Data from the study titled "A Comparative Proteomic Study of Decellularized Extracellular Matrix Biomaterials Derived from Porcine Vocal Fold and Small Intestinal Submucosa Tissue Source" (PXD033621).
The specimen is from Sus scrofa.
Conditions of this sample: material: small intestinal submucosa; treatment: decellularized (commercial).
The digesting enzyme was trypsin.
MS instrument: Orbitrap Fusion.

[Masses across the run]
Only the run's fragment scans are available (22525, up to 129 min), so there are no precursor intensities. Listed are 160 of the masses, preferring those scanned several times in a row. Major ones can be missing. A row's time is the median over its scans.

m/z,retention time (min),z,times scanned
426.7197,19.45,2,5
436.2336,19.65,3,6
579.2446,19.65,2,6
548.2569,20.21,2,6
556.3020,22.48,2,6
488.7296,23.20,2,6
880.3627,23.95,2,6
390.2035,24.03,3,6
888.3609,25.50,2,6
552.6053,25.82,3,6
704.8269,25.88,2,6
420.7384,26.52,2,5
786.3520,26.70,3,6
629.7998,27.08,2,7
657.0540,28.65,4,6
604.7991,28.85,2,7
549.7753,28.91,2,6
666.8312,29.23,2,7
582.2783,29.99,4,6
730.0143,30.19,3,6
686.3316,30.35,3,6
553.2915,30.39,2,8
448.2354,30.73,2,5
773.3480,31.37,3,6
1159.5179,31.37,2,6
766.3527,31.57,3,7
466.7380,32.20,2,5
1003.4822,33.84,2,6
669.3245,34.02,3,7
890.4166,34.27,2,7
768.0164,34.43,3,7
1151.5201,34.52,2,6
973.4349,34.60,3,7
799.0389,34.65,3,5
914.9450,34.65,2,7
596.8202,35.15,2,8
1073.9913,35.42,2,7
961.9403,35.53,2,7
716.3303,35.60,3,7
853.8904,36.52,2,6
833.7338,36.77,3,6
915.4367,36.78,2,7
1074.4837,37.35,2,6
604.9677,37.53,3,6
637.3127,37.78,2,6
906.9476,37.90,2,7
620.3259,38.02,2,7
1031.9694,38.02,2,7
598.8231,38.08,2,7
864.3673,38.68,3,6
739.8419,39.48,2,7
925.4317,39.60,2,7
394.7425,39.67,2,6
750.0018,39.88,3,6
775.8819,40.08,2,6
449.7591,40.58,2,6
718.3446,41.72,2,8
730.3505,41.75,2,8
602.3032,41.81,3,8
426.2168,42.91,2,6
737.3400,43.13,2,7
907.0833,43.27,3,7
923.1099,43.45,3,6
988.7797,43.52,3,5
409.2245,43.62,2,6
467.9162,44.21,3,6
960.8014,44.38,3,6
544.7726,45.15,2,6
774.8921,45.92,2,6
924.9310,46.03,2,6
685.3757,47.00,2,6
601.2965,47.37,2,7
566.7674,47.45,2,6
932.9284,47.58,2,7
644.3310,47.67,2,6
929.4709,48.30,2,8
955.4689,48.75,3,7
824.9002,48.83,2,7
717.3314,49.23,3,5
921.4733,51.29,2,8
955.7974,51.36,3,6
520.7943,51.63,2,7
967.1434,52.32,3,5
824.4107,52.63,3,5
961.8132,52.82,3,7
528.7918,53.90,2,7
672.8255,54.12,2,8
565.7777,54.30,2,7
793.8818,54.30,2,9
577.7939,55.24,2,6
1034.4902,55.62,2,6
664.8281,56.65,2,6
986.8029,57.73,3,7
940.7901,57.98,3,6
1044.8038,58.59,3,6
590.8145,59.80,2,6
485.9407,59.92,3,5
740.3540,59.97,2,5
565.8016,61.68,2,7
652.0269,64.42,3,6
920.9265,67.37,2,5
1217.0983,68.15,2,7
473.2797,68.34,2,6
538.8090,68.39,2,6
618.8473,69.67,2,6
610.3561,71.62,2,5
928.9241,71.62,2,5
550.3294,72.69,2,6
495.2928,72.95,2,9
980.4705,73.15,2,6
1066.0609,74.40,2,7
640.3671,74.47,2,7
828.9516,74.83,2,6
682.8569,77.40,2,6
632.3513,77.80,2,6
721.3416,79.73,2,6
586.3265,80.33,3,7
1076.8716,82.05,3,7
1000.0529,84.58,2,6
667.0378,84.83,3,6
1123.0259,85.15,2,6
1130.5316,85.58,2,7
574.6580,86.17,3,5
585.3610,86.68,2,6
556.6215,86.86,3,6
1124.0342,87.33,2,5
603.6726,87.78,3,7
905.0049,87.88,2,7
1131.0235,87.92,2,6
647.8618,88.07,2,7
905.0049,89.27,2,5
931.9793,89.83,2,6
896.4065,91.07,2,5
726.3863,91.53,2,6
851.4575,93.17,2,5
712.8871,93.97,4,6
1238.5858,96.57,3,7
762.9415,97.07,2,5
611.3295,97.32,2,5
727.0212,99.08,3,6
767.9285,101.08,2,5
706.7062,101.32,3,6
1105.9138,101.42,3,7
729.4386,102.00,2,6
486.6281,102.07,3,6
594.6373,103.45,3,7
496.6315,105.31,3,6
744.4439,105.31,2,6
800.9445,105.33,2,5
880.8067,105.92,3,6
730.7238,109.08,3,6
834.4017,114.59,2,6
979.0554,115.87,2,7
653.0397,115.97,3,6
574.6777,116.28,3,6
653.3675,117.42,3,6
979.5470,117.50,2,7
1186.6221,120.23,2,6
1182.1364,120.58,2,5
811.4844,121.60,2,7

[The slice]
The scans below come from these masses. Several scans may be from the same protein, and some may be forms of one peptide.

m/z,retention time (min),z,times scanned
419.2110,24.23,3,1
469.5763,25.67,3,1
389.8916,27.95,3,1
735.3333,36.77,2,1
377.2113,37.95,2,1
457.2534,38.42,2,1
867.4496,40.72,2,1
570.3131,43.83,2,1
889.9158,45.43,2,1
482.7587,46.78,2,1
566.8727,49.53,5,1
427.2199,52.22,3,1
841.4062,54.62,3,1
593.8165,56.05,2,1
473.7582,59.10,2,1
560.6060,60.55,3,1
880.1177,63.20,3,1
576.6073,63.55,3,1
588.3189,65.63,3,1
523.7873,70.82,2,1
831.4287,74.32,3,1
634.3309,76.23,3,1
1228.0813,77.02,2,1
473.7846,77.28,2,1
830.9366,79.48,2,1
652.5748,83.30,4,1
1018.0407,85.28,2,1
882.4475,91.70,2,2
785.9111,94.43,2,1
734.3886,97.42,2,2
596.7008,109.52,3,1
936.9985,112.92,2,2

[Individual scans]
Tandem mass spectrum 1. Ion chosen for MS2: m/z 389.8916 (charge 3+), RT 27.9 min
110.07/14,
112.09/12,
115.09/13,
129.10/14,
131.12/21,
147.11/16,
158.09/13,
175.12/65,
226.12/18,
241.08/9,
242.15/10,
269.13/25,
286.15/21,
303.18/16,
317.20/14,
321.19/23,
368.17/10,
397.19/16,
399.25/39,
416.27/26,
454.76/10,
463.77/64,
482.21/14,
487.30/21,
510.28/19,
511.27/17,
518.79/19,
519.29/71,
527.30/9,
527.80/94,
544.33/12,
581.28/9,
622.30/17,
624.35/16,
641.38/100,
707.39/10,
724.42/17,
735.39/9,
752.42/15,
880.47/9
Hits:
* LQERPQIQR (0.99)
Fragment ions: 112.09 [imm(R-NH3)], 158.09 [y1-NH3], 175.12 [y1], 226.12 [PQ internal], 242.15 [b2], 286.15 [y2-NH3], 303.18 [y2], 321.19 [y5^2], 399.25 [y6^2], 416.27 [y3], 454.76 [y7-H2O^2], 463.77 [y7^2], 511.27 [QERP internal], 518.79 [y8-H2O^2], 519.29 [y8-NH3^2], 527.30 [b4], 527.80 [y8^2], 544.33 [y4], 624.35 [b5], 641.38 [y5], 724.42 [a6], 735.39 [b6-NH3], 752.42 [b6]
Looks chimeric with: SEHQVVAVAAR (3+), giving 317.20 [y3], 482.21 [b4], 487.30 [y5], 581.28 [b5]

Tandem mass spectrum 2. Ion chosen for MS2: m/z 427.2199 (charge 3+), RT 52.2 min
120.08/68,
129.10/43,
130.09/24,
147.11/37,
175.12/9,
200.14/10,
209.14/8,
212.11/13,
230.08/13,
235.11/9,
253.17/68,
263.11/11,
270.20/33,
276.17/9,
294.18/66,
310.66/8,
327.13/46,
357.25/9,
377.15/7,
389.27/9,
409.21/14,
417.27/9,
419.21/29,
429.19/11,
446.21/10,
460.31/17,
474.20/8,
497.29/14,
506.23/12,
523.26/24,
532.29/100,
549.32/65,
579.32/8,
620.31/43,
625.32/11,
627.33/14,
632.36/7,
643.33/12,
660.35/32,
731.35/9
Hits:
* LRFDQPNDFK (0.99)
Fragment ions: 120.08 [imm(F)], 129.10 [y1-H2O], 130.09 [y1-NH3], 147.11 [y1], 212.11 [PN internal], 230.08 [ND internal], 235.11 [FD-CO internal], 253.17 [b2-NH3], 263.11 [FD internal], 270.20 [b2], 276.17 [y2-H2O], 294.18 [y2], 310.66 [y5^2], 327.13 [PND internal], 377.15 [NDF internal], 389.27 [a3], 409.21 [y3], 417.27 [b3], 419.21 [RFD internal], 474.20 [PNDF internal], 506.23 [y4-NH3], 523.26 [y4], 532.29 [b4], 620.31 [y5], 632.36 [a5], 643.33 [b5-NH3], 660.35 [b5], 731.35 [y6-NH3]

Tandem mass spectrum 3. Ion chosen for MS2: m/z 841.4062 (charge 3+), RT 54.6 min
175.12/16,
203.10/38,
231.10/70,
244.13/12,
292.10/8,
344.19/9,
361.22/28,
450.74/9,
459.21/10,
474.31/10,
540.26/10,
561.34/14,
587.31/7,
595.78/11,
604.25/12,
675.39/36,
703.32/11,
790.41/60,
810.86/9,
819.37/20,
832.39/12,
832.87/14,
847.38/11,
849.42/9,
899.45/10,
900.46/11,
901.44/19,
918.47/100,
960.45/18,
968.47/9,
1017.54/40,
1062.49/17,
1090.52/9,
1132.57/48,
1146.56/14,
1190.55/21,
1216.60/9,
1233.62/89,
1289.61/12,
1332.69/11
Hits:
* TEIDKPSQM[+31.9898]QVTDVQDNSISVR (0.90)
Fragment ions: 175.12 [y1], 203.10 [a2], 231.10 [b2], 244.13 [DK internal], 292.10 [QM[+31.9898] internal], 344.19 [b3], 361.22 [y3], 450.74 [y8-H2O^2], 459.21 [b4], 474.31 [y4], 561.34 [y5], 587.31 [b5], 595.78 [b10^2], 675.39 [y6], 703.32 [PSQM[+31.9898]QV internal], 790.41 [y7], 899.45 [b8], 900.46 [y8-H2O], 901.44 [y8-NH3], 918.47 [y8], 968.47 [y17^2], 1017.54 [y9], 1062.49 [b9], 1132.57 [y10], 1146.56 [y20^2], 1190.55 [b10], 1216.60 [y11-NH3], 1233.62 [y11], 1289.61 [b11], 1332.69 [y12]

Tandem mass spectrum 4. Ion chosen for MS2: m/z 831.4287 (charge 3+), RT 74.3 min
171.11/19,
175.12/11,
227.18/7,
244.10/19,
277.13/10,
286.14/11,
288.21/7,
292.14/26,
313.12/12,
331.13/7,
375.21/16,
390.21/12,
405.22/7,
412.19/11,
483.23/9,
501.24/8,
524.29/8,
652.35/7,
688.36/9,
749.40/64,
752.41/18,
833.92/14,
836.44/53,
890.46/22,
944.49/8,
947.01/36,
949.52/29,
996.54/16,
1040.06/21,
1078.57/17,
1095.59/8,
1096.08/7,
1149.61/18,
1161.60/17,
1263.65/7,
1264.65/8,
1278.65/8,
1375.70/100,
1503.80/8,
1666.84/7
Hits:
* AVDQSVLLM[+31.9898]KPEAELSPQSVYR (0.90)
Fragment ions: 171.11 [b2], 175.12 [y1], 227.18 [LL internal], 244.10 [DQ internal], 277.13 [LM[+31.9898] internal], 286.14 [b3], 292.14 [M[+31.9898]K internal], 313.12 [DQS-H2O internal], 331.13 [DQS internal], 375.21 [y6^2], 390.21 [LLM[+31.9898] internal], 405.22 [LM[+31.9898]K internal], 483.23 [b5-H2O], 501.24 [b5], 524.29 [y4], 652.35 [y5], 688.36 [y12^2], 749.40 [y6], 752.41 [y13^2], 833.92 [y14^2], 836.44 [y7], 890.46 [y15^2], 947.01 [y16^2], 949.52 [y8], 996.54 [y17^2], 1040.06 [y18^2], 1078.57 [y9], 1149.61 [y10], 1161.60 [y20^2], 1278.65 [y11], 1375.70 [y12], 1503.80 [y13], 1666.84 [y14]

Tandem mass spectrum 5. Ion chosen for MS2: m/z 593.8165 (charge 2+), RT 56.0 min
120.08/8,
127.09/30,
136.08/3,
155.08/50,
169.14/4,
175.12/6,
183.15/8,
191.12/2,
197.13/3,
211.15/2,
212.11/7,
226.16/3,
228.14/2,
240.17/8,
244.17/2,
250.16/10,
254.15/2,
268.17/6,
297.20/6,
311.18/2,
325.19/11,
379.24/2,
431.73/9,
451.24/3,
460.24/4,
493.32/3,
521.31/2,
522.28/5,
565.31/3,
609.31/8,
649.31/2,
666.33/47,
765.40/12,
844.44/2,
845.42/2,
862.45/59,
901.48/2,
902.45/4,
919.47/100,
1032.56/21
Hits:
* GPIGPVGSAM[+31.9898]LR (0.90)
Fragment ions: 127.09 [a2], 155.08 [b2], 169.14 [PV-CO internal], 175.12 [y1], 183.15 [PI-CO internal], 197.13 [PV internal], 211.15 [PI internal], 240.17 [a3], 250.16 [b3-H2O], 254.15 [GPV internal], 268.17 [b3], 297.20 [a4], 311.18 [GPVG internal], 325.19 [b4], 431.73 [y8^2], 451.24 [y3], 460.24 [y9^2], 493.32 [a6], 521.31 [b6], 522.28 [y4], 565.31 [y11^2], 609.31 [y5], 666.33 [y6], 765.40 [y7], 844.44 [y8-H2O], 845.42 [y8-NH3], 862.45 [y8], 902.45 [y9-NH3], 919.47 [y9], 1032.56 [y10]

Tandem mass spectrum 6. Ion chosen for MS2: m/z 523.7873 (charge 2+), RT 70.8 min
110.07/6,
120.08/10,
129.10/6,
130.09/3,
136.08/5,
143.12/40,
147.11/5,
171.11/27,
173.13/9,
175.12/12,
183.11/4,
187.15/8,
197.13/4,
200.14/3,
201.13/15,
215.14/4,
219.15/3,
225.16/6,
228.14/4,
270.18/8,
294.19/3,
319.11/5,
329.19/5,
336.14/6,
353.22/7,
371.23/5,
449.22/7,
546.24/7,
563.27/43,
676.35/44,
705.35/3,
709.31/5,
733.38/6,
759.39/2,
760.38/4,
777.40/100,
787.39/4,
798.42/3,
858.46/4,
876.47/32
Hits:
* GLVTINIC[+58.0055]R (0.99)
Fragment ions: 143.12 [a2], 171.11 [b2], 173.13 [VT-CO internal], 175.12 [y1], 183.11 [VT-H2O internal], 187.15 [TI-CO internal], 197.13 [TI-H2O internal], 200.14 [IN-CO internal], 201.13 [VT internal], 215.14 [TI internal], 228.14 [IN internal], 270.18 [b3], 319.11 [y2-NH3], 329.19 [TIN internal], 336.14 [y2], 353.22 [b4-H2O], 371.23 [b4], 449.22 [y3], 546.24 [y4-NH3], 563.27 [y4], 676.35 [y5], 759.39 [y6-H2O], 760.38 [y6-NH3], 777.40 [y6], 858.46 [y7-H2O], 876.47 [y7]

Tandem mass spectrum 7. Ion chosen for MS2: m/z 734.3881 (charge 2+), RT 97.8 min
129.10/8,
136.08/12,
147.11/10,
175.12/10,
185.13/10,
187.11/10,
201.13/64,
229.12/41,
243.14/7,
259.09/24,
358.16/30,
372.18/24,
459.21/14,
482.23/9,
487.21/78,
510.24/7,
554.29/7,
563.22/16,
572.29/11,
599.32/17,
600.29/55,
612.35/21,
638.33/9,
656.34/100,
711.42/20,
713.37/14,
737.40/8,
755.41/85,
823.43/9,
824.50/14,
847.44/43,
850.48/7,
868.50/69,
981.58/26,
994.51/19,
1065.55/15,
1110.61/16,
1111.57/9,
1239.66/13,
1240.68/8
Hits:
* LAAFAFP[+15.9949]GEM[+15.9949]LLR (0.35)
* something unlisted (0.65)
Fragment ions: 175.12 [y1], 185.13 [b2], 847.44 [y7], 994.51 [y8], 1065.55 [y9]

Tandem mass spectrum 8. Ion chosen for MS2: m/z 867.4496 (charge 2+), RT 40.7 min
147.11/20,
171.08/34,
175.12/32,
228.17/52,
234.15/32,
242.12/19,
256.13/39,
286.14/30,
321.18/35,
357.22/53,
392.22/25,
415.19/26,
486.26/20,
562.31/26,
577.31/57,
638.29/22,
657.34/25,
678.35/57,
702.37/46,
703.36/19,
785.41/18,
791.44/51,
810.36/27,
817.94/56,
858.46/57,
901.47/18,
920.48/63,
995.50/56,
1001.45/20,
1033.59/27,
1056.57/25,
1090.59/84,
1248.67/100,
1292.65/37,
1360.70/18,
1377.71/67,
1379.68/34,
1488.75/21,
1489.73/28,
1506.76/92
Hits:
* VKEEGTGLELTGQASSK (0.99)
Fragment ions: 147.11 [y1], 228.17 [b2], 234.15 [y2], 321.18 [y3], 357.22 [b3], 392.22 [y4], 486.26 [b4], 577.31 [y6], 678.35 [y7], 785.41 [b16-H2O^2], 791.44 [y8], 817.94 [y16^2], 858.46 [prec-H2O^2], 920.48 [y9], 1056.57 [b10], 1090.59 [y11], 1248.67 [y13], 1377.71 [y14], 1488.75 [y15-H2O], 1489.73 [y15-NH3], 1506.76 [y15]

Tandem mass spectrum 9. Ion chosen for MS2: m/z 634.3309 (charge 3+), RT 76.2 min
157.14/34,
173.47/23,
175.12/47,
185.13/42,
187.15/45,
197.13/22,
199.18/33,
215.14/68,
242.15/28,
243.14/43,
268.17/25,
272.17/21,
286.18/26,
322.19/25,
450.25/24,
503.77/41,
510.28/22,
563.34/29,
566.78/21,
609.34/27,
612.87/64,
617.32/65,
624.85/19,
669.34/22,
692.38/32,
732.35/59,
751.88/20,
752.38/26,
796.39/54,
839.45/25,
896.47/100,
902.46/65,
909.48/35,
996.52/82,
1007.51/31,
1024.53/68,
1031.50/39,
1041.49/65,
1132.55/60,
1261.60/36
Hits:
* LATLGALETEGIDGHTFR (0.99)
Fragment ions: 157.14 [a2], 175.12 [y1], 185.13 [b2], 242.15 [LGA internal], 268.17 [b3-H2O], 272.17 [TLG internal], 286.18 [b3], 322.19 [y2], 566.78 [y10^2], 617.32 [y5], 732.35 [y6], 751.88 [y14^2], 752.38 [y14^2 isotope], 902.46 [y8], 1031.50 [y9], 1132.55 [y10], 1261.60 [y11]

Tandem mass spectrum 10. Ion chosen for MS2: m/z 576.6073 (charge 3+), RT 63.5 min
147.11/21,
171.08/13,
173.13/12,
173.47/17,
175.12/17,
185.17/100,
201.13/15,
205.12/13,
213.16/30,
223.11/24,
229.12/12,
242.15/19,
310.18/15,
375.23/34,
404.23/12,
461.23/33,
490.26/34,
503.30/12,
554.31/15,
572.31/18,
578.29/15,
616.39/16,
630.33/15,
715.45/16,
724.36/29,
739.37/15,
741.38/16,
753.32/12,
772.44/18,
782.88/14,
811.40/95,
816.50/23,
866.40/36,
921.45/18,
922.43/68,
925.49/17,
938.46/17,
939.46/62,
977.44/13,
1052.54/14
Hits:
* YSFC[+58.0055]TDHTVLVQTR (0.90)
Fragment ions: 175.12 [y1], 223.11 [a2], 404.23 [y3], 503.30 [y4], 616.39 [y5], 715.45 [y6], 739.37 [y12^2], 782.88 [y13^2], 816.50 [y7]

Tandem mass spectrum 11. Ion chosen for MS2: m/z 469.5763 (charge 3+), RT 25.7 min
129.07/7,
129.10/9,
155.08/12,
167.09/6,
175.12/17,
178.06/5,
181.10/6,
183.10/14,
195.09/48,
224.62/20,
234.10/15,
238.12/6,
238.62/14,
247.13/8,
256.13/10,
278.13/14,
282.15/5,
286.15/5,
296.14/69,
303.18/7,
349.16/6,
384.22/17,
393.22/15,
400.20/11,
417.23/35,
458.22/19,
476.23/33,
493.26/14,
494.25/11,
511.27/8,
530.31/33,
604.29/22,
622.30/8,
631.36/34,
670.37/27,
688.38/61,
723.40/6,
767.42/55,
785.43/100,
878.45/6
Hits:
* GHTPTQPGTLNQR (0.99)
Fragment ions: 155.08 [PG internal], 167.09 [a2], 175.12 [y1], 195.09 [b2], 238.12 [PGT-H2O internal], 238.62 [b5-H2O^2], 256.13 [PGT internal], 278.13 [b3-H2O], 286.15 [y2-NH3], 296.14 [b3], 303.18 [y2], 384.22 [y7-H2O^2], 393.22 [y7^2], 400.20 [y3-NH3], 417.23 [y3], 476.23 [b5-H2O], 494.25 [b5], 530.31 [y4], 604.29 [b6-H2O], 622.30 [b6], 631.36 [y5], 670.37 [y6-H2O], 688.38 [y6], 767.42 [y7-H2O], 785.43 [y7]

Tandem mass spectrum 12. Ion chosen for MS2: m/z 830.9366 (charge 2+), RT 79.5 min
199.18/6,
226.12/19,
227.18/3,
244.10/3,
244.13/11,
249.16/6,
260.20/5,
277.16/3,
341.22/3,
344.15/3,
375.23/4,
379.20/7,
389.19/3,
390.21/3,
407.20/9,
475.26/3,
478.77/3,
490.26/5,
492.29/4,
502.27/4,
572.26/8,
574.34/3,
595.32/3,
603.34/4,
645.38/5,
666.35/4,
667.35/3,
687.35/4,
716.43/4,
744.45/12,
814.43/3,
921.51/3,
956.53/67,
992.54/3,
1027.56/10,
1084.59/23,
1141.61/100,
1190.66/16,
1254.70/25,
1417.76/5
Hits:
* GSVYIGGAPDVAALTGGR (0.99)
Fragment ions: 226.12 [b3-H2O], 244.13 [b3], 249.16 [YI-CO internal], 277.16 [YI internal], 379.20 [a4], 389.19 [b4-H2O], 390.21 [y4], 407.20 [b4], 478.77 [y10^2], 502.27 [b5-H2O], 574.34 [y6], 645.38 [y7], 687.35 [b8-H2O], 744.45 [y8], 956.53 [y10], 1027.56 [y11], 1084.59 [y12], 1141.61 [y13], 1254.70 [y14], 1417.76 [y15]

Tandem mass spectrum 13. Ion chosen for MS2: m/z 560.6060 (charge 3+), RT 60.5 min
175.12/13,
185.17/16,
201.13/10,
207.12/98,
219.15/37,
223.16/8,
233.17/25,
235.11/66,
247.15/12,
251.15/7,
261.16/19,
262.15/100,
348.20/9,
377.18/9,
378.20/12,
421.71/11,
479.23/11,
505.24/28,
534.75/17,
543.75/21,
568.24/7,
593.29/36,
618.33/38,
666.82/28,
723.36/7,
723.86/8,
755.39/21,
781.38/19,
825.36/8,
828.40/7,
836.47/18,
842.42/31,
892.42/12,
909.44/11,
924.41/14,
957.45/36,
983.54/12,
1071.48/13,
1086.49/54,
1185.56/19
Hits:
* AYIFVEDSHIQDSR (0.99)
Fragment ions: 175.12 [y1], 207.12 [a2], 219.15 [FV-CO internal], 223.16 [HI-CO internal], 233.17 [IF-CO internal], 235.11 [b2], 247.15 [FV internal], 251.15 [HI internal], 261.16 [IF internal], 262.15 [y2], 348.20 [b3], 377.18 [y3], 378.20 [y6^2], 421.71 [y7^2], 479.23 [y8^2], 505.24 [y4], 534.75 [y9-H2O^2], 543.75 [y9^2], 593.29 [y10^2], 618.33 [y5], 666.82 [y11^2], 723.36 [y12^2], 723.86 [y12^2 isotope], 755.39 [y6], 842.42 [y7], 957.45 [y8], 1086.49 [y9], 1185.56 [y10]

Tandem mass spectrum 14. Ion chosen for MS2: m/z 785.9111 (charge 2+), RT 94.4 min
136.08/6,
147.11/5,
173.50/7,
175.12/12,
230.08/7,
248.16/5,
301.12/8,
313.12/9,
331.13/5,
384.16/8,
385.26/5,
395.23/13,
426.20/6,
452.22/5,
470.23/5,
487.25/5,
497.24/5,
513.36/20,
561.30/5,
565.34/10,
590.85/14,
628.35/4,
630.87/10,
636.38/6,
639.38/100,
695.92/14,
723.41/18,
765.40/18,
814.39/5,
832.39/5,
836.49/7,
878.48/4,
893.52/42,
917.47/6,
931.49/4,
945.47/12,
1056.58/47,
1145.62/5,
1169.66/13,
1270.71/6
Hits:
* AN[+0.9840]NTLYGLSAGIFTK (0.70)
* ANN[+0.9840]TLYGLSAGIFTK (0.25)
Fragment ions, assuming the first: 136.08 [imm(Y)], 147.11 [y1], 230.08 [N[+0.9840]N internal], 248.16 [y2], 301.12 [b3], 313.12 [N[+0.9840]NT-H2O internal], 331.13 [N[+0.9840]NT internal], 384.16 [b4-H2O], 395.23 [y3], 497.24 [b5-H2O], 565.34 [y5], 636.38 [y6], 723.41 [y7], 836.49 [y8], 893.52 [y9], 1056.58 [y10], 1169.66 [y11], 1270.71 [y12]

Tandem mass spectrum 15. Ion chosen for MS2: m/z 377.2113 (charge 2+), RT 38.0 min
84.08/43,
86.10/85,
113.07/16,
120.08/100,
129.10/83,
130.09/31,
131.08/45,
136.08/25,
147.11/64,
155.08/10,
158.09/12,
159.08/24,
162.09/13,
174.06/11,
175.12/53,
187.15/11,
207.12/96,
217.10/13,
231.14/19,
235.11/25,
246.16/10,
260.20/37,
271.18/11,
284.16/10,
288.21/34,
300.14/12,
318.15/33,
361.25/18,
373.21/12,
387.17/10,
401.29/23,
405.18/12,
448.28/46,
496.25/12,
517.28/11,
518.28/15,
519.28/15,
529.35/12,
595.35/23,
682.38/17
Hits:
* ASFSTLK (0.99)
Fragment ions: 84.08 [imm(K-NH3)], 86.10 [imm(L/I)], 120.08 [imm(F)], 129.10 [y1-H2O], 130.09 [y1-NH3], 131.08 [a2], 147.11 [y1], 159.08 [b2], 207.12 [SF-CO internal], 217.10 [SF-H2O internal], 235.11 [SF internal], 260.20 [y2], 361.25 [y3], 448.28 [y4], 595.35 [y5], 682.38 [y6]

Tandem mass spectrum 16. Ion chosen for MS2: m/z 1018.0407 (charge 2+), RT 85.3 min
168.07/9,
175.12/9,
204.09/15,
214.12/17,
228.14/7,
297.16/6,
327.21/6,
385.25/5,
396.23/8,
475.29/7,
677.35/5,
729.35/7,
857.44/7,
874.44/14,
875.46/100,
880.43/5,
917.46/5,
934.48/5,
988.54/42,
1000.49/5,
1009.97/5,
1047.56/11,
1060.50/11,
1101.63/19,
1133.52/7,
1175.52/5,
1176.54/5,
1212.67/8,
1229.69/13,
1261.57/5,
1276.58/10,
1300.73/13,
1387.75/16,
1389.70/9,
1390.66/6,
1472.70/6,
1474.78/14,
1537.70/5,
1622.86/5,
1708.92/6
Hits:
* VNLSFSSAQILPTSDTNLK (0.99)
Fragment ions: 214.12 [b2], 228.14 [NL internal], 327.21 [b3], 396.23 [b4-H2O], 475.29 [y4], 677.35 [y6], 857.44 [y8-H2O], 875.46 [y8], 934.48 [b9], 988.54 [y9], 1047.56 [b10], 1101.63 [y10], 1212.67 [y11-NH3], 1229.69 [y11], 1300.73 [y12], 1387.75 [y13], 1474.78 [y14]
Looks chimeric with: ASILIM[+15.9949]LTDGEPTEGVTDR (2+), giving 175.12 [y1], 385.25 [b4], 874.44 [y8], 1060.50 [y10], 1276.58 [y12]

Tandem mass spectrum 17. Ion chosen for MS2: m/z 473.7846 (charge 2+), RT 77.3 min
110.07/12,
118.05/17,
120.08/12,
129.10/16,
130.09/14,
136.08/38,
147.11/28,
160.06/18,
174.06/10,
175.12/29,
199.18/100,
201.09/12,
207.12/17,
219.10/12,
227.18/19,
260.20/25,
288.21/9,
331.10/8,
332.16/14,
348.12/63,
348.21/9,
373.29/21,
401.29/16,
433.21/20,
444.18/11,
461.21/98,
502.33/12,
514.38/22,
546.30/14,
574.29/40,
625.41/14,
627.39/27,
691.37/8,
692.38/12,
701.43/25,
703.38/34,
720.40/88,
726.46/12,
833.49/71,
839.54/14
Hits:
* IIW[+31.9898]ELIK (0.90)
Fragment ions: 129.10 [y1-H2O], 130.09 [y1-NH3], 147.11 [y1], 199.18 [a2], 227.18 [b2], 260.20 [y2], 332.16 [IW[+31.9898] internal], 348.12 [W[+31.9898]E internal], 373.29 [y3], 461.21 [IW[+31.9898]E internal], 502.33 [y4], 546.30 [a4], 574.29 [b4], 703.38 [y5-NH3], 720.40 [y5], 833.49 [y6]

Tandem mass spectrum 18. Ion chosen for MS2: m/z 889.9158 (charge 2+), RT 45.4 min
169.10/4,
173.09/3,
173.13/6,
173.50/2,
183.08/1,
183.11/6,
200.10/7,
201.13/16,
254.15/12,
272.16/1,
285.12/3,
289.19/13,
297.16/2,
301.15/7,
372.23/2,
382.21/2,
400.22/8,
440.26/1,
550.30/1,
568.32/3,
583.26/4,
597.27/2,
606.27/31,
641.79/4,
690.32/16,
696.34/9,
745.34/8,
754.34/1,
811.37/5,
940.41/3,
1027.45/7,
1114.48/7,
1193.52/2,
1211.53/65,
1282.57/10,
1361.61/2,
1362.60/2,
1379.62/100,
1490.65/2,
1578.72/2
Hits:
* VTAQPAPSSEDLSM[+31.9898]ASR (0.85)
* something unlisted (0.15)
Fragment ions: 169.10 [PA internal], 173.09 [TA internal], 173.13 [a2], 183.11 [b2-H2O], 200.10 [AQ internal], 201.13 [b2], 254.15 [b3-H2O], 272.16 [b3], 297.16 [AQP internal], 301.15 [TAQ internal], 372.23 [a4], 382.21 [b4-H2O], 400.22 [b4], 550.30 [b6-H2O], 568.32 [b6], 583.26 [y5], 597.27 [y11-H2O^2], 606.27 [y11^2], 641.79 [y12^2], 690.32 [y13^2], 696.34 [y6], 745.34 [y14-H2O^2], 754.34 [y14^2], 811.37 [y7], 940.41 [y8], 1027.45 [y9], 1114.48 [y10], 1193.52 [y11-H2O], 1211.53 [y11], 1282.57 [y12], 1361.61 [y13-H2O], 1362.60 [y13-NH3], 1379.62 [y13], 1490.65 [y14-NH3], 1578.72 [y15]

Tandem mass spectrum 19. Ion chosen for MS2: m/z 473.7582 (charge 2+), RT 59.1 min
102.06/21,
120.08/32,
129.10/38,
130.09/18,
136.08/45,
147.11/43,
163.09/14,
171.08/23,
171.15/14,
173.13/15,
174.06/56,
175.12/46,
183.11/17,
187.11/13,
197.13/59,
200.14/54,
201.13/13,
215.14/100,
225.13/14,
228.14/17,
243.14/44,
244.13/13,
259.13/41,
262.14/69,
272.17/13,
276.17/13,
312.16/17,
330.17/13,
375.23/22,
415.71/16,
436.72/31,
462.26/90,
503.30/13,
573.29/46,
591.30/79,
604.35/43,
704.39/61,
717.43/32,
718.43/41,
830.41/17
Hits:
* ELLESLDK (0.99)
Fragment ions: 102.06 [a1], 129.10 [y1-H2O], 130.09 [y1-NH3], 147.11 [y1], 173.13 [SL-CO internal], 183.11 [SL-H2O internal], 201.13 [SL internal], 215.14 [a2], 225.13 [b2-H2O], 243.14 [b2], 244.13 [y2-H2O], 262.14 [y2], 312.16 [LES-H2O internal], 330.17 [LES internal], 375.23 [y3], 462.26 [y4], 573.29 [y5-H2O], 591.30 [y5], 704.39 [y6]

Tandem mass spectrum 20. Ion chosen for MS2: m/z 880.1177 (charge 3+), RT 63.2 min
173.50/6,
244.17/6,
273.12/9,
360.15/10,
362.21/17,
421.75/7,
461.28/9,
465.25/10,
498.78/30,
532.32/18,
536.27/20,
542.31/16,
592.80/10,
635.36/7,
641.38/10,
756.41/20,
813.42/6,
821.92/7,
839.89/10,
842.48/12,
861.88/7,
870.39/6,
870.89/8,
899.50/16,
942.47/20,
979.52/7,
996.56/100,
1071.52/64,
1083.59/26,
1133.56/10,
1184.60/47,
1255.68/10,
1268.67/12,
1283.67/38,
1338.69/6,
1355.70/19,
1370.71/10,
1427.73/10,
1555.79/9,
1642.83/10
Hits:
* RGSIQVDGEELVSGQSPGPNVAVNTK (0.99)
Fragment ions: 273.12 [SGQ internal], 360.15 [SGQS internal], 362.21 [y3], 421.75 [y8^2], 461.28 [y4], 465.25 [PGPNV internal], 498.78 [y10^2], 532.32 [y5], 536.27 [b10^2], 542.31 [b5], 592.80 [b11^2], 641.38 [b6], 756.41 [b7], 821.92 [b16^2], 842.48 [y8], 899.50 [y9], 942.47 [b9], 979.52 [y10-NH3], 996.56 [y10], 1071.52 [b10], 1083.59 [y11], 1184.60 [b11], 1255.68 [a12], 1268.67 [y13], 1283.67 [b12], 1338.69 [y14-NH3], 1355.70 [y14], 1370.71 [b13], 1427.73 [b14], 1555.79 [b15], 1642.83 [b16]

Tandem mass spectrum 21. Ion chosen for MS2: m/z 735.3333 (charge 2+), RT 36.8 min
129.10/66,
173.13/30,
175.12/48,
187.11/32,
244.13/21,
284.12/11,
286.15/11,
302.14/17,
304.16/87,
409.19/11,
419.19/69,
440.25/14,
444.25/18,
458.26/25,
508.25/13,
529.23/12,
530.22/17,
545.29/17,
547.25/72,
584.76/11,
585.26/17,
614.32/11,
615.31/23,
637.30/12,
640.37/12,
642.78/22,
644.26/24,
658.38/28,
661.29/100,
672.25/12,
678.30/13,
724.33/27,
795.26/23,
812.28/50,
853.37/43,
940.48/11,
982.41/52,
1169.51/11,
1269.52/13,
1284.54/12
Hits:
* SIKDTIC[+47.9847]NQDER (0.90)
Fragment ions: 173.13 [a2], 175.12 [y1], 244.13 [KD internal], 286.15 [y2-H2O], 304.16 [y2], 419.19 [y3], 444.25 [b4], 458.26 [IKDT internal], 530.22 [y4-NH3], 545.29 [b5], 547.25 [y4], 640.37 [b6-H2O], 644.26 [y5-NH3], 658.38 [b6], 661.29 [y5], 795.26 [y6-NH3], 812.28 [y6]

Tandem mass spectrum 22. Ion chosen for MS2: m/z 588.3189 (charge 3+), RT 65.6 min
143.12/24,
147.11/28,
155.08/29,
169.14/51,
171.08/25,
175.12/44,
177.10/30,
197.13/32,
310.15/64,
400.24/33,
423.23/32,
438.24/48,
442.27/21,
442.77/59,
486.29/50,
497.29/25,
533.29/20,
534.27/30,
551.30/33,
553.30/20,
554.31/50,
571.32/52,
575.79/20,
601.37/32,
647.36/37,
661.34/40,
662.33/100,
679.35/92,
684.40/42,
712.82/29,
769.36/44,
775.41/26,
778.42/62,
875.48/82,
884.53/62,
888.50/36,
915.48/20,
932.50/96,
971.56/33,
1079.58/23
Hits:
* IAKEEIFGPVQQIM[+31.9898]K (0.90)
Fragment ions: 147.11 [y1], 155.08 [GP internal], 169.14 [PV-CO internal], 197.13 [PV internal], 310.15 [y2], 423.23 [y3], 438.24 [y7^2], 442.27 [b4], 533.29 [y4-H2O], 534.27 [y4-NH3], 551.30 [y4], 553.30 [b5-H2O], 571.32 [b5], 662.33 [y5-NH3], 679.35 [y5], 684.40 [b6], 778.42 [y6], 875.48 [y7], 888.50 [b8], 932.50 [y8], 1079.58 [y9]

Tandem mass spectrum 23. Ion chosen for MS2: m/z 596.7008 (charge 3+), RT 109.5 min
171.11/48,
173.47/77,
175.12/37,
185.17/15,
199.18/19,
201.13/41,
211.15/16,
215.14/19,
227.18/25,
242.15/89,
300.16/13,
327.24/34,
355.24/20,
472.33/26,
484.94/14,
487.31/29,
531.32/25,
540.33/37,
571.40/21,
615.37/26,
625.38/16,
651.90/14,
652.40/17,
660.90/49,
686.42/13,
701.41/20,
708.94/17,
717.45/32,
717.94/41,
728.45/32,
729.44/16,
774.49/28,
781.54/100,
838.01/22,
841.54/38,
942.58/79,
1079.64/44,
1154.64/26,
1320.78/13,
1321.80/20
Hits:
* LGALIAGIHTLLQQALR (0.99)
Fragment ions: 171.11 [b2], 175.12 [y1], 199.18 [LI-CO internal], 215.14 [TL internal], 227.18 [LI internal], 242.15 [b3], 327.24 [a4], 355.24 [b4], 487.31 [y4], 531.32 [y9-H2O^2], 540.33 [y9^2], 615.37 [y5], 625.38 [y11^2], 660.90 [y12^2], 717.45 [y13^2], 728.45 [y6], 838.01 [y16^2], 841.54 [y7], 942.58 [y8], 1079.64 [y9]

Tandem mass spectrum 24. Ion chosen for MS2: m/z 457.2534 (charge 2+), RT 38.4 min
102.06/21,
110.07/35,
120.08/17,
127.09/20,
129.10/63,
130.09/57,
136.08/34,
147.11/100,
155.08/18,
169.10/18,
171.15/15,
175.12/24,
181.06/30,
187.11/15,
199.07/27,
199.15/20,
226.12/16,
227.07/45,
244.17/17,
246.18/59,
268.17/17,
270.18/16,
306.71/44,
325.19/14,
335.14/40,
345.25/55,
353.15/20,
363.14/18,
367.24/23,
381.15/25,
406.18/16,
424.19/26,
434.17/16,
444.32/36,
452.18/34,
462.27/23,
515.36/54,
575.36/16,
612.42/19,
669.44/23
Hits:
* EDGPAVVVK (0.99)
Fragment ions: 102.06 [a1], 127.09 [GP-CO internal], 129.10 [y1-H2O], 130.09 [y1-NH3], 147.11 [y1], 155.08 [GP internal], 169.10 [PA internal], 171.15 [VV-CO internal], 199.15 [VV internal], 226.12 [GPA internal], 227.07 [b2-H2O], 246.18 [y2], 268.17 [PAV internal], 270.18 [AVV internal], 306.71 [y6^2], 325.19 [GPAV internal], 345.25 [y3], 367.24 [PAVV internal], 381.15 [b4-H2O], 444.32 [y4], 452.18 [b5-H2O], 515.36 [y5], 612.42 [y6], 669.44 [y7]

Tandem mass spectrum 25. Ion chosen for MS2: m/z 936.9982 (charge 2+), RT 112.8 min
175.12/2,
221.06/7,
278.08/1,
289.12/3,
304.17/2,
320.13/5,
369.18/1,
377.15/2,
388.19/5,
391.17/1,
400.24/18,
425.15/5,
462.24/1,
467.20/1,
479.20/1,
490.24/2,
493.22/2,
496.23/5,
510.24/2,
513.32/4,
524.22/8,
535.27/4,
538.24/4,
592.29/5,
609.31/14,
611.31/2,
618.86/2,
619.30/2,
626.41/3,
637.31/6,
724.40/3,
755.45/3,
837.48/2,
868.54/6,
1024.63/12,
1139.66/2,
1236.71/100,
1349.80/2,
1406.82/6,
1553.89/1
Hits:
* GM[+31.9898]VFGIPDGVLELIPQR (0.90)
Fragment ions: 175.12 [y1], 221.06 [b2], 304.17 [VFG internal], 320.13 [b3], 369.18 [PDGV internal], 400.24 [y3], 467.20 [b4], 496.23 [a5], 513.32 [y4], 524.22 [b5], 609.31 [a6], 611.31 [PDGVLE internal], 618.86 [y11^2], 619.30 [b6-H2O], 626.41 [y5], 637.31 [b6], 755.45 [y6], 868.54 [y7], 1024.63 [y9], 1139.66 [y10], 1236.71 [y11], 1349.80 [y12], 1406.82 [y13], 1553.89 [y14]

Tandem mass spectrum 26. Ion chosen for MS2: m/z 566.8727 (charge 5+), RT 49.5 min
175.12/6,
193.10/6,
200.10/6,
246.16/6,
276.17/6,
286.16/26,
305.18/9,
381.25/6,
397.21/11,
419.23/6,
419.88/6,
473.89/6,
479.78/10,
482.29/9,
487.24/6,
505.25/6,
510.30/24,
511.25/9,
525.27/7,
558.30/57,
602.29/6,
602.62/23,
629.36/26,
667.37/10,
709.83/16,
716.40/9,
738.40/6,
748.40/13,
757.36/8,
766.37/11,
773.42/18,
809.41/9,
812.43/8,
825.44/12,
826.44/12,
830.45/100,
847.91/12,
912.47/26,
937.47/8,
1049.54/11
Hits:
* LPAVEPSDQAQYLC[+58.0055]HAHSSAGQHVAR (0.99)
Fragment ions: 175.12 [y1], 246.16 [y2], 381.25 [b4], 397.21 [PAVE internal], 419.88 [y12^3], 482.29 [y4], 510.30 [b5], 511.25 [y14^3], 525.27 [y10^2], 667.37 [y6], 709.83 [y13^2], 738.40 [y7], 757.36 [y14-H2O^2], 766.37 [y14^2], 809.41 [b8], 825.44 [y8], 826.44 [y8 isotope], 847.91 [y15^2], 912.47 [y9], 937.47 [b9], 1049.54 [y10]

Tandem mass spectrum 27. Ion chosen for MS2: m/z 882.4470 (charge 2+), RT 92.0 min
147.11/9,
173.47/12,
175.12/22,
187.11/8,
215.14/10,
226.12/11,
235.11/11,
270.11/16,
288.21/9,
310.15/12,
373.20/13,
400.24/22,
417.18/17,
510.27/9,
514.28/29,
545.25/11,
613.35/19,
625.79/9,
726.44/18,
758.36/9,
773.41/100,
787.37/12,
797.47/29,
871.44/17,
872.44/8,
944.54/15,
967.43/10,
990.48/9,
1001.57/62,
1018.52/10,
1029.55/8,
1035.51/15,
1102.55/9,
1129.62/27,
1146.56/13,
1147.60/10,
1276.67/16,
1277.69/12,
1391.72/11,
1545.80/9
Hits:
* FAPGDFQGFALVNPQR (0.99)
Fragment ions: 175.12 [y1], 226.12 [PQ internal], 270.11 [PGD internal], 400.24 [y3], 417.18 [PGDF internal], 514.28 [y4], 613.35 [y5], 726.44 [y6], 773.41 [y14^2], 797.47 [y7], 944.54 [y8], 967.43 [b9], 1001.57 [y9], 1129.62 [y10], 1276.67 [y11], 1391.72 [y12], 1545.80 [y14]

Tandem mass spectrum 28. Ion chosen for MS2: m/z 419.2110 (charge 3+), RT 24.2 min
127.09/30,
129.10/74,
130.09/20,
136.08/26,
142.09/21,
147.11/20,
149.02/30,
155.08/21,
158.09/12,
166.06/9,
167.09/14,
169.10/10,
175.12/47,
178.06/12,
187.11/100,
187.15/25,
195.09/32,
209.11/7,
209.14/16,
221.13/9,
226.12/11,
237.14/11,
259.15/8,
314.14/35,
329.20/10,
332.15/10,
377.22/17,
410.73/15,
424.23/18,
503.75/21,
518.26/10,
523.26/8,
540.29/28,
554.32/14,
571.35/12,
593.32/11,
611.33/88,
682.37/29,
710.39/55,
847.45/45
Hits:
* DVGHHVAYTTR (0.99)
Fragment ions: 136.08 [imm(Y)], 158.09 [y1-NH3], 167.09 [GH-CO internal], 175.12 [y1], 187.11 [a2], 195.09 [GH internal], 209.14 [HV-CO internal], 237.14 [HV internal], 259.15 [y2-NH3], 332.15 [GHH internal], 377.22 [y3], 424.23 [y7^2], 523.26 [y4-NH3], 540.29 [y4], 611.33 [y5], 710.39 [y6], 847.45 [y7]

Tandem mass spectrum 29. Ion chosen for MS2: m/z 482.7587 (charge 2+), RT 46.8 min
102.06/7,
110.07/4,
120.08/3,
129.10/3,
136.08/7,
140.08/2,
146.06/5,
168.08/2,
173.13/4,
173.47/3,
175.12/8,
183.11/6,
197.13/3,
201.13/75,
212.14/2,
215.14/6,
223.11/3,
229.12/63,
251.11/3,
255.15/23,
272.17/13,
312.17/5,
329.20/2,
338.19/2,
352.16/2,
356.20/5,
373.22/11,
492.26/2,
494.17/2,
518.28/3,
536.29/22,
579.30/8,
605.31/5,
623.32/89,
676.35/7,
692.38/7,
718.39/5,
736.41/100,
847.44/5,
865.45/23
Hits:
* VEISYTPR (0.99)
Fragment ions: 102.06 [imm(E)], 136.08 [imm(Y)], 175.12 [y1], 201.13 [a2], 223.11 [SY-CO internal], 229.12 [b2], 251.11 [SY internal], 255.15 [y2-NH3], 272.17 [y2], 312.17 [y5^2], 352.16 [SYT internal], 356.20 [y3-NH3], 373.22 [y3], 518.28 [y4-H2O], 536.29 [y4], 605.31 [y5-H2O], 623.32 [y5], 718.39 [y6-H2O], 736.41 [y6], 847.44 [y7-H2O], 865.45 [y7]

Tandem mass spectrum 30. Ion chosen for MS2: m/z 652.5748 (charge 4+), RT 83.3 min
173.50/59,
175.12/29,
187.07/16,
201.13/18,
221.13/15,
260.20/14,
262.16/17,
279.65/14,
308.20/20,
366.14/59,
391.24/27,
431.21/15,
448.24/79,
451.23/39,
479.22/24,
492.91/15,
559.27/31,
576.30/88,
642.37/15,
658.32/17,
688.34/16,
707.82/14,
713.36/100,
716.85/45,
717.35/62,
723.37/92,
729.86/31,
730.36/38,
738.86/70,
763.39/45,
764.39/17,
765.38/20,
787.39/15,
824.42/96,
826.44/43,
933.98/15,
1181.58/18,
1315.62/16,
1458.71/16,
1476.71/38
Hits:
* AGETVHLQC[+58.0055]LAHGTPPLTFQWSR (0.99)
Fragment ions: 175.12 [y1], 187.07 [GE internal], 201.13 [TV internal], 262.16 [y2], 279.65 [y4-H2O^2], 308.20 [PPL internal], 431.21 [y3-NH3], 448.24 [y3], 492.91 [b14^3], 559.27 [y4-NH3], 576.30 [y4], 688.34 [b13^2], 723.37 [y5], 729.86 [b14-H2O^2], 730.36 [b14-H2O^2 isotope], 738.86 [b14^2], 787.39 [b15^2], 824.42 [y6], 933.98 [b18-H2O^2], 1181.58 [b11], 1458.71 [b14-H2O], 1476.71 [b14]

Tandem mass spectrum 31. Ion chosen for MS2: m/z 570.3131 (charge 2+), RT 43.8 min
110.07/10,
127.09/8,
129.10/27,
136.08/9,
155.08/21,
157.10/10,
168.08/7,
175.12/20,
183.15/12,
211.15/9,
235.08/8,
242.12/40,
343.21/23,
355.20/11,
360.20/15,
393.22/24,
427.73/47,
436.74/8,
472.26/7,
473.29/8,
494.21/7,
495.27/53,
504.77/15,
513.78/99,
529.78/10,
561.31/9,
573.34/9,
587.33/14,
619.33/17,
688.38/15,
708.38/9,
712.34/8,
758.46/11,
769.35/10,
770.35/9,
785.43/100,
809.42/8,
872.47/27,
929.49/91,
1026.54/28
Hits:
* IPGSPTNLANR (0.99)
Fragment ions: 127.09 [PG-CO internal], 155.08 [PG internal], 175.12 [y1], 183.15 [a2], 211.15 [b2], 242.12 [PGS internal], 355.20 [b4], 360.20 [y3], 393.22 [y7^2], 427.73 [y8-H2O^2], 436.74 [y8^2], 473.29 [y4], 504.77 [y10-H2O^2], 513.78 [y10^2], 561.31 [prec-H2O^2], 587.33 [y5], 688.38 [y6], 785.43 [y7], 872.47 [y8], 929.49 [y9], 1026.54 [y10]

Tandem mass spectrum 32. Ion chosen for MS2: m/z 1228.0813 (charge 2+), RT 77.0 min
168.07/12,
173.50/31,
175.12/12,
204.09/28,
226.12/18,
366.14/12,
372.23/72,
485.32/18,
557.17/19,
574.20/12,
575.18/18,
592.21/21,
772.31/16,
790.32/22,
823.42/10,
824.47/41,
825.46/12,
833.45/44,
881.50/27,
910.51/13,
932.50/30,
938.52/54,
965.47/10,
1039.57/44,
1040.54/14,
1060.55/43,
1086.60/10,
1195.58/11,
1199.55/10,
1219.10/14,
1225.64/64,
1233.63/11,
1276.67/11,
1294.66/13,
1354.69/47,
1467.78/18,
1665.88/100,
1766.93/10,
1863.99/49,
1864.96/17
Hits:
* C[+58.0055]SATGNPTPTLEWTGGPGGQLPQK (0.90)
Fragment ions: 226.12 [PQ internal], 372.23 [y3], 485.32 [y4], 574.20 [b6-H2O], 575.18 [b6-NH3], 592.21 [b6], 772.31 [b8-H2O], 790.32 [b8], 824.47 [y8], 833.45 [y16^2], 881.50 [y9], 932.50 [y18^2], 938.52 [y10], 1039.57 [y11], 1219.10 [prec-H2O^2], 1225.64 [y12], 1354.69 [y13], 1467.78 [y14], 1665.88 [y16], 1766.93 [y17], 1863.99 [y18]

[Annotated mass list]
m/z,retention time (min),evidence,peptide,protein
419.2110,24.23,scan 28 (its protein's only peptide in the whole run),DVGHHVAYTTR,Mucin-2 (A0A8D1ICB6) (rests on one peptide)
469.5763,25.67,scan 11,GHTPTQPGTLNQR,Basement membrane-specific heparan sulfate proteoglycan core protein (A0A481BCW8)
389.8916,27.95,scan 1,LQERPQIQR,PZP
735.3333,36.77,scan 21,SIKDTIC[+47.9847]NQDER,CORO1C
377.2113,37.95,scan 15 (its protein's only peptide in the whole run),ASFSTLK,Methyltransferase type 11 domain-containing protein (A0A8D1R9W9) (rests on one peptide)
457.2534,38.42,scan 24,EDGPAVVVK,PZP
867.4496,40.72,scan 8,VKEEGTGLELTGQASSK,PZP
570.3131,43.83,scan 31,IPGSPTNLANR,Basement membrane-specific heparan sulfate proteoglycan core protein (A0A481BCW8)
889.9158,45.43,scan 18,VTAQPAPSSEDLSM[+31.9898]ASR,PZP
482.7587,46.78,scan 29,VEISYTPR,IDH1
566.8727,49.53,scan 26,LPAVEPSDQAQYLC[+58.0055]HAHSSAGQHVAR,Basement membrane-specific heparan sulfate proteoglycan core protein (A0A481BCW8)
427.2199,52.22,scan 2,LRFDQPNDFK,Basement membrane-specific heparan sulfate proteoglycan core protein (A0A481BCW8)
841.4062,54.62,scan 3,TEIDKPSQM[+31.9898]QVTDVQDNSISVR,Fibronectin (A0A8D1YVG8)
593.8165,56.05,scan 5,GPIGPVGSAM[+31.9898]LR,PZP
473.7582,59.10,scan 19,ELLESLDK,PZP
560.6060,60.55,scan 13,AYIFVEDSHIQDSR,PZP
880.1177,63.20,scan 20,RGSIQVDGEELVSGQSPGPNVAVNTK,Basement membrane-specific heparan sulfate proteoglycan core protein (A0A481BCW8)
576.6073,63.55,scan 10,YSFC[+58.0055]TDHTVLVQTR,Fibronectin (A0A8D1YVG8)
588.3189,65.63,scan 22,IAKEEIFGPVQQIM[+31.9898]K,Aldehyde dehydrogenase 1A1 (A0A8D1TNV3)
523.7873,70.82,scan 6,GLVTINIC[+58.0055]R,PZP
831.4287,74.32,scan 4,AVDQSVLLM[+31.9898]KPEAELSPQSVYR,PZP
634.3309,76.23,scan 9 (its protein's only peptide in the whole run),LATLGALETEGIDGHTFR,ENTPD5 (rests on one peptide)
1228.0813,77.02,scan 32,C[+58.0055]SATGNPTPTLEWTGGPGGQLPQK,Basement membrane-specific heparan sulfate proteoglycan core protein (A0A481BCW8)
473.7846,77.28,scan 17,IIW[+31.9898]ELIK,IDH1
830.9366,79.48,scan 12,GSVYIGGAPDVAALTGGR,Basement membrane-specific heparan sulfate proteoglycan core protein (A0A481BCW8)
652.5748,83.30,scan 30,AGETVHLQC[+58.0055]LAHGTPPLTFQWSR,Basement membrane-specific heparan sulfate proteoglycan core protein (A0A481BCW8)
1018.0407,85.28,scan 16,VNLSFSSAQILPTSDTNLK,PZP
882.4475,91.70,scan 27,FAPGDFQGFALVNPQR,Basement membrane-specific heparan sulfate proteoglycan core protein (A0A481BCW8)
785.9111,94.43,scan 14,AN[+0.9840]NTLYGLSAGIFTK (site uncertain),Aldehyde dehydrogenase 1A1 (A0A8D1TNV3)
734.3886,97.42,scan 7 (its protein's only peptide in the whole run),LAAFAFP[+15.9949]GEM[+15.9949]LLR (only a guess),"SLC1A5, if the peptide is right (rests on one peptide)"
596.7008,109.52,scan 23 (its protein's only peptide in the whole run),LGALIAGIHTLLQQALR,COMM domain-containing protein 5 (A0A481D9X1) (rests on one peptide)
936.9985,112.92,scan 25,GM[+31.9898]VFGIPDGVLELIPQR,Basement membrane-specific heparan sulfate proteoglycan core protein (A0A481BCW8)

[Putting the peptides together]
- Scans 1, 4, 5, 6, 8, 13, 16, 18, 19 and 24: 10 peptides of PZP alpha-2-macroglobulin like (PZP, A0A8D0PV72). These scans cover residues 295-303, 360-376, 601-619, 632-653, 747-758, 771-779, 1105-1118, 1215-1222, 1266-1282 and 1449-1457 of its 1526 residues.
- Scans 2, 11, 12, 20, 25, 26, 27, 30, 31 and 32: 10 peptides of Basement membrane-specific heparan sulfate proteoglycan core protein (A0A481BCW8). These scans cover residues 489-505, 545-554, 651-663, 1352-1367, 1891-1914, 1924-1949, 3324-3346, 3721-3731 and 4316-4359 of its 4403 residues.
- Scans 3 and 10: 2 peptides of Fibronectin (A0A8D1YVG8). These scans cover residues 399-412 and 1541-1562 of its 2339 residues.
- Scans 14 and 22: 2 peptides of Aldehyde dehydrogenase 1A1 (A0A8D1TNV3). These scans cover residues 402-416 and 427-441 of its 507 residues.
- Scans 17 and 29: 2 peptides of Isocitrate dehydrogenase [NADP] (IDH1, A0A8D1EGL4). These scans cover residues 70-76 and 201-208 of its 463 residues.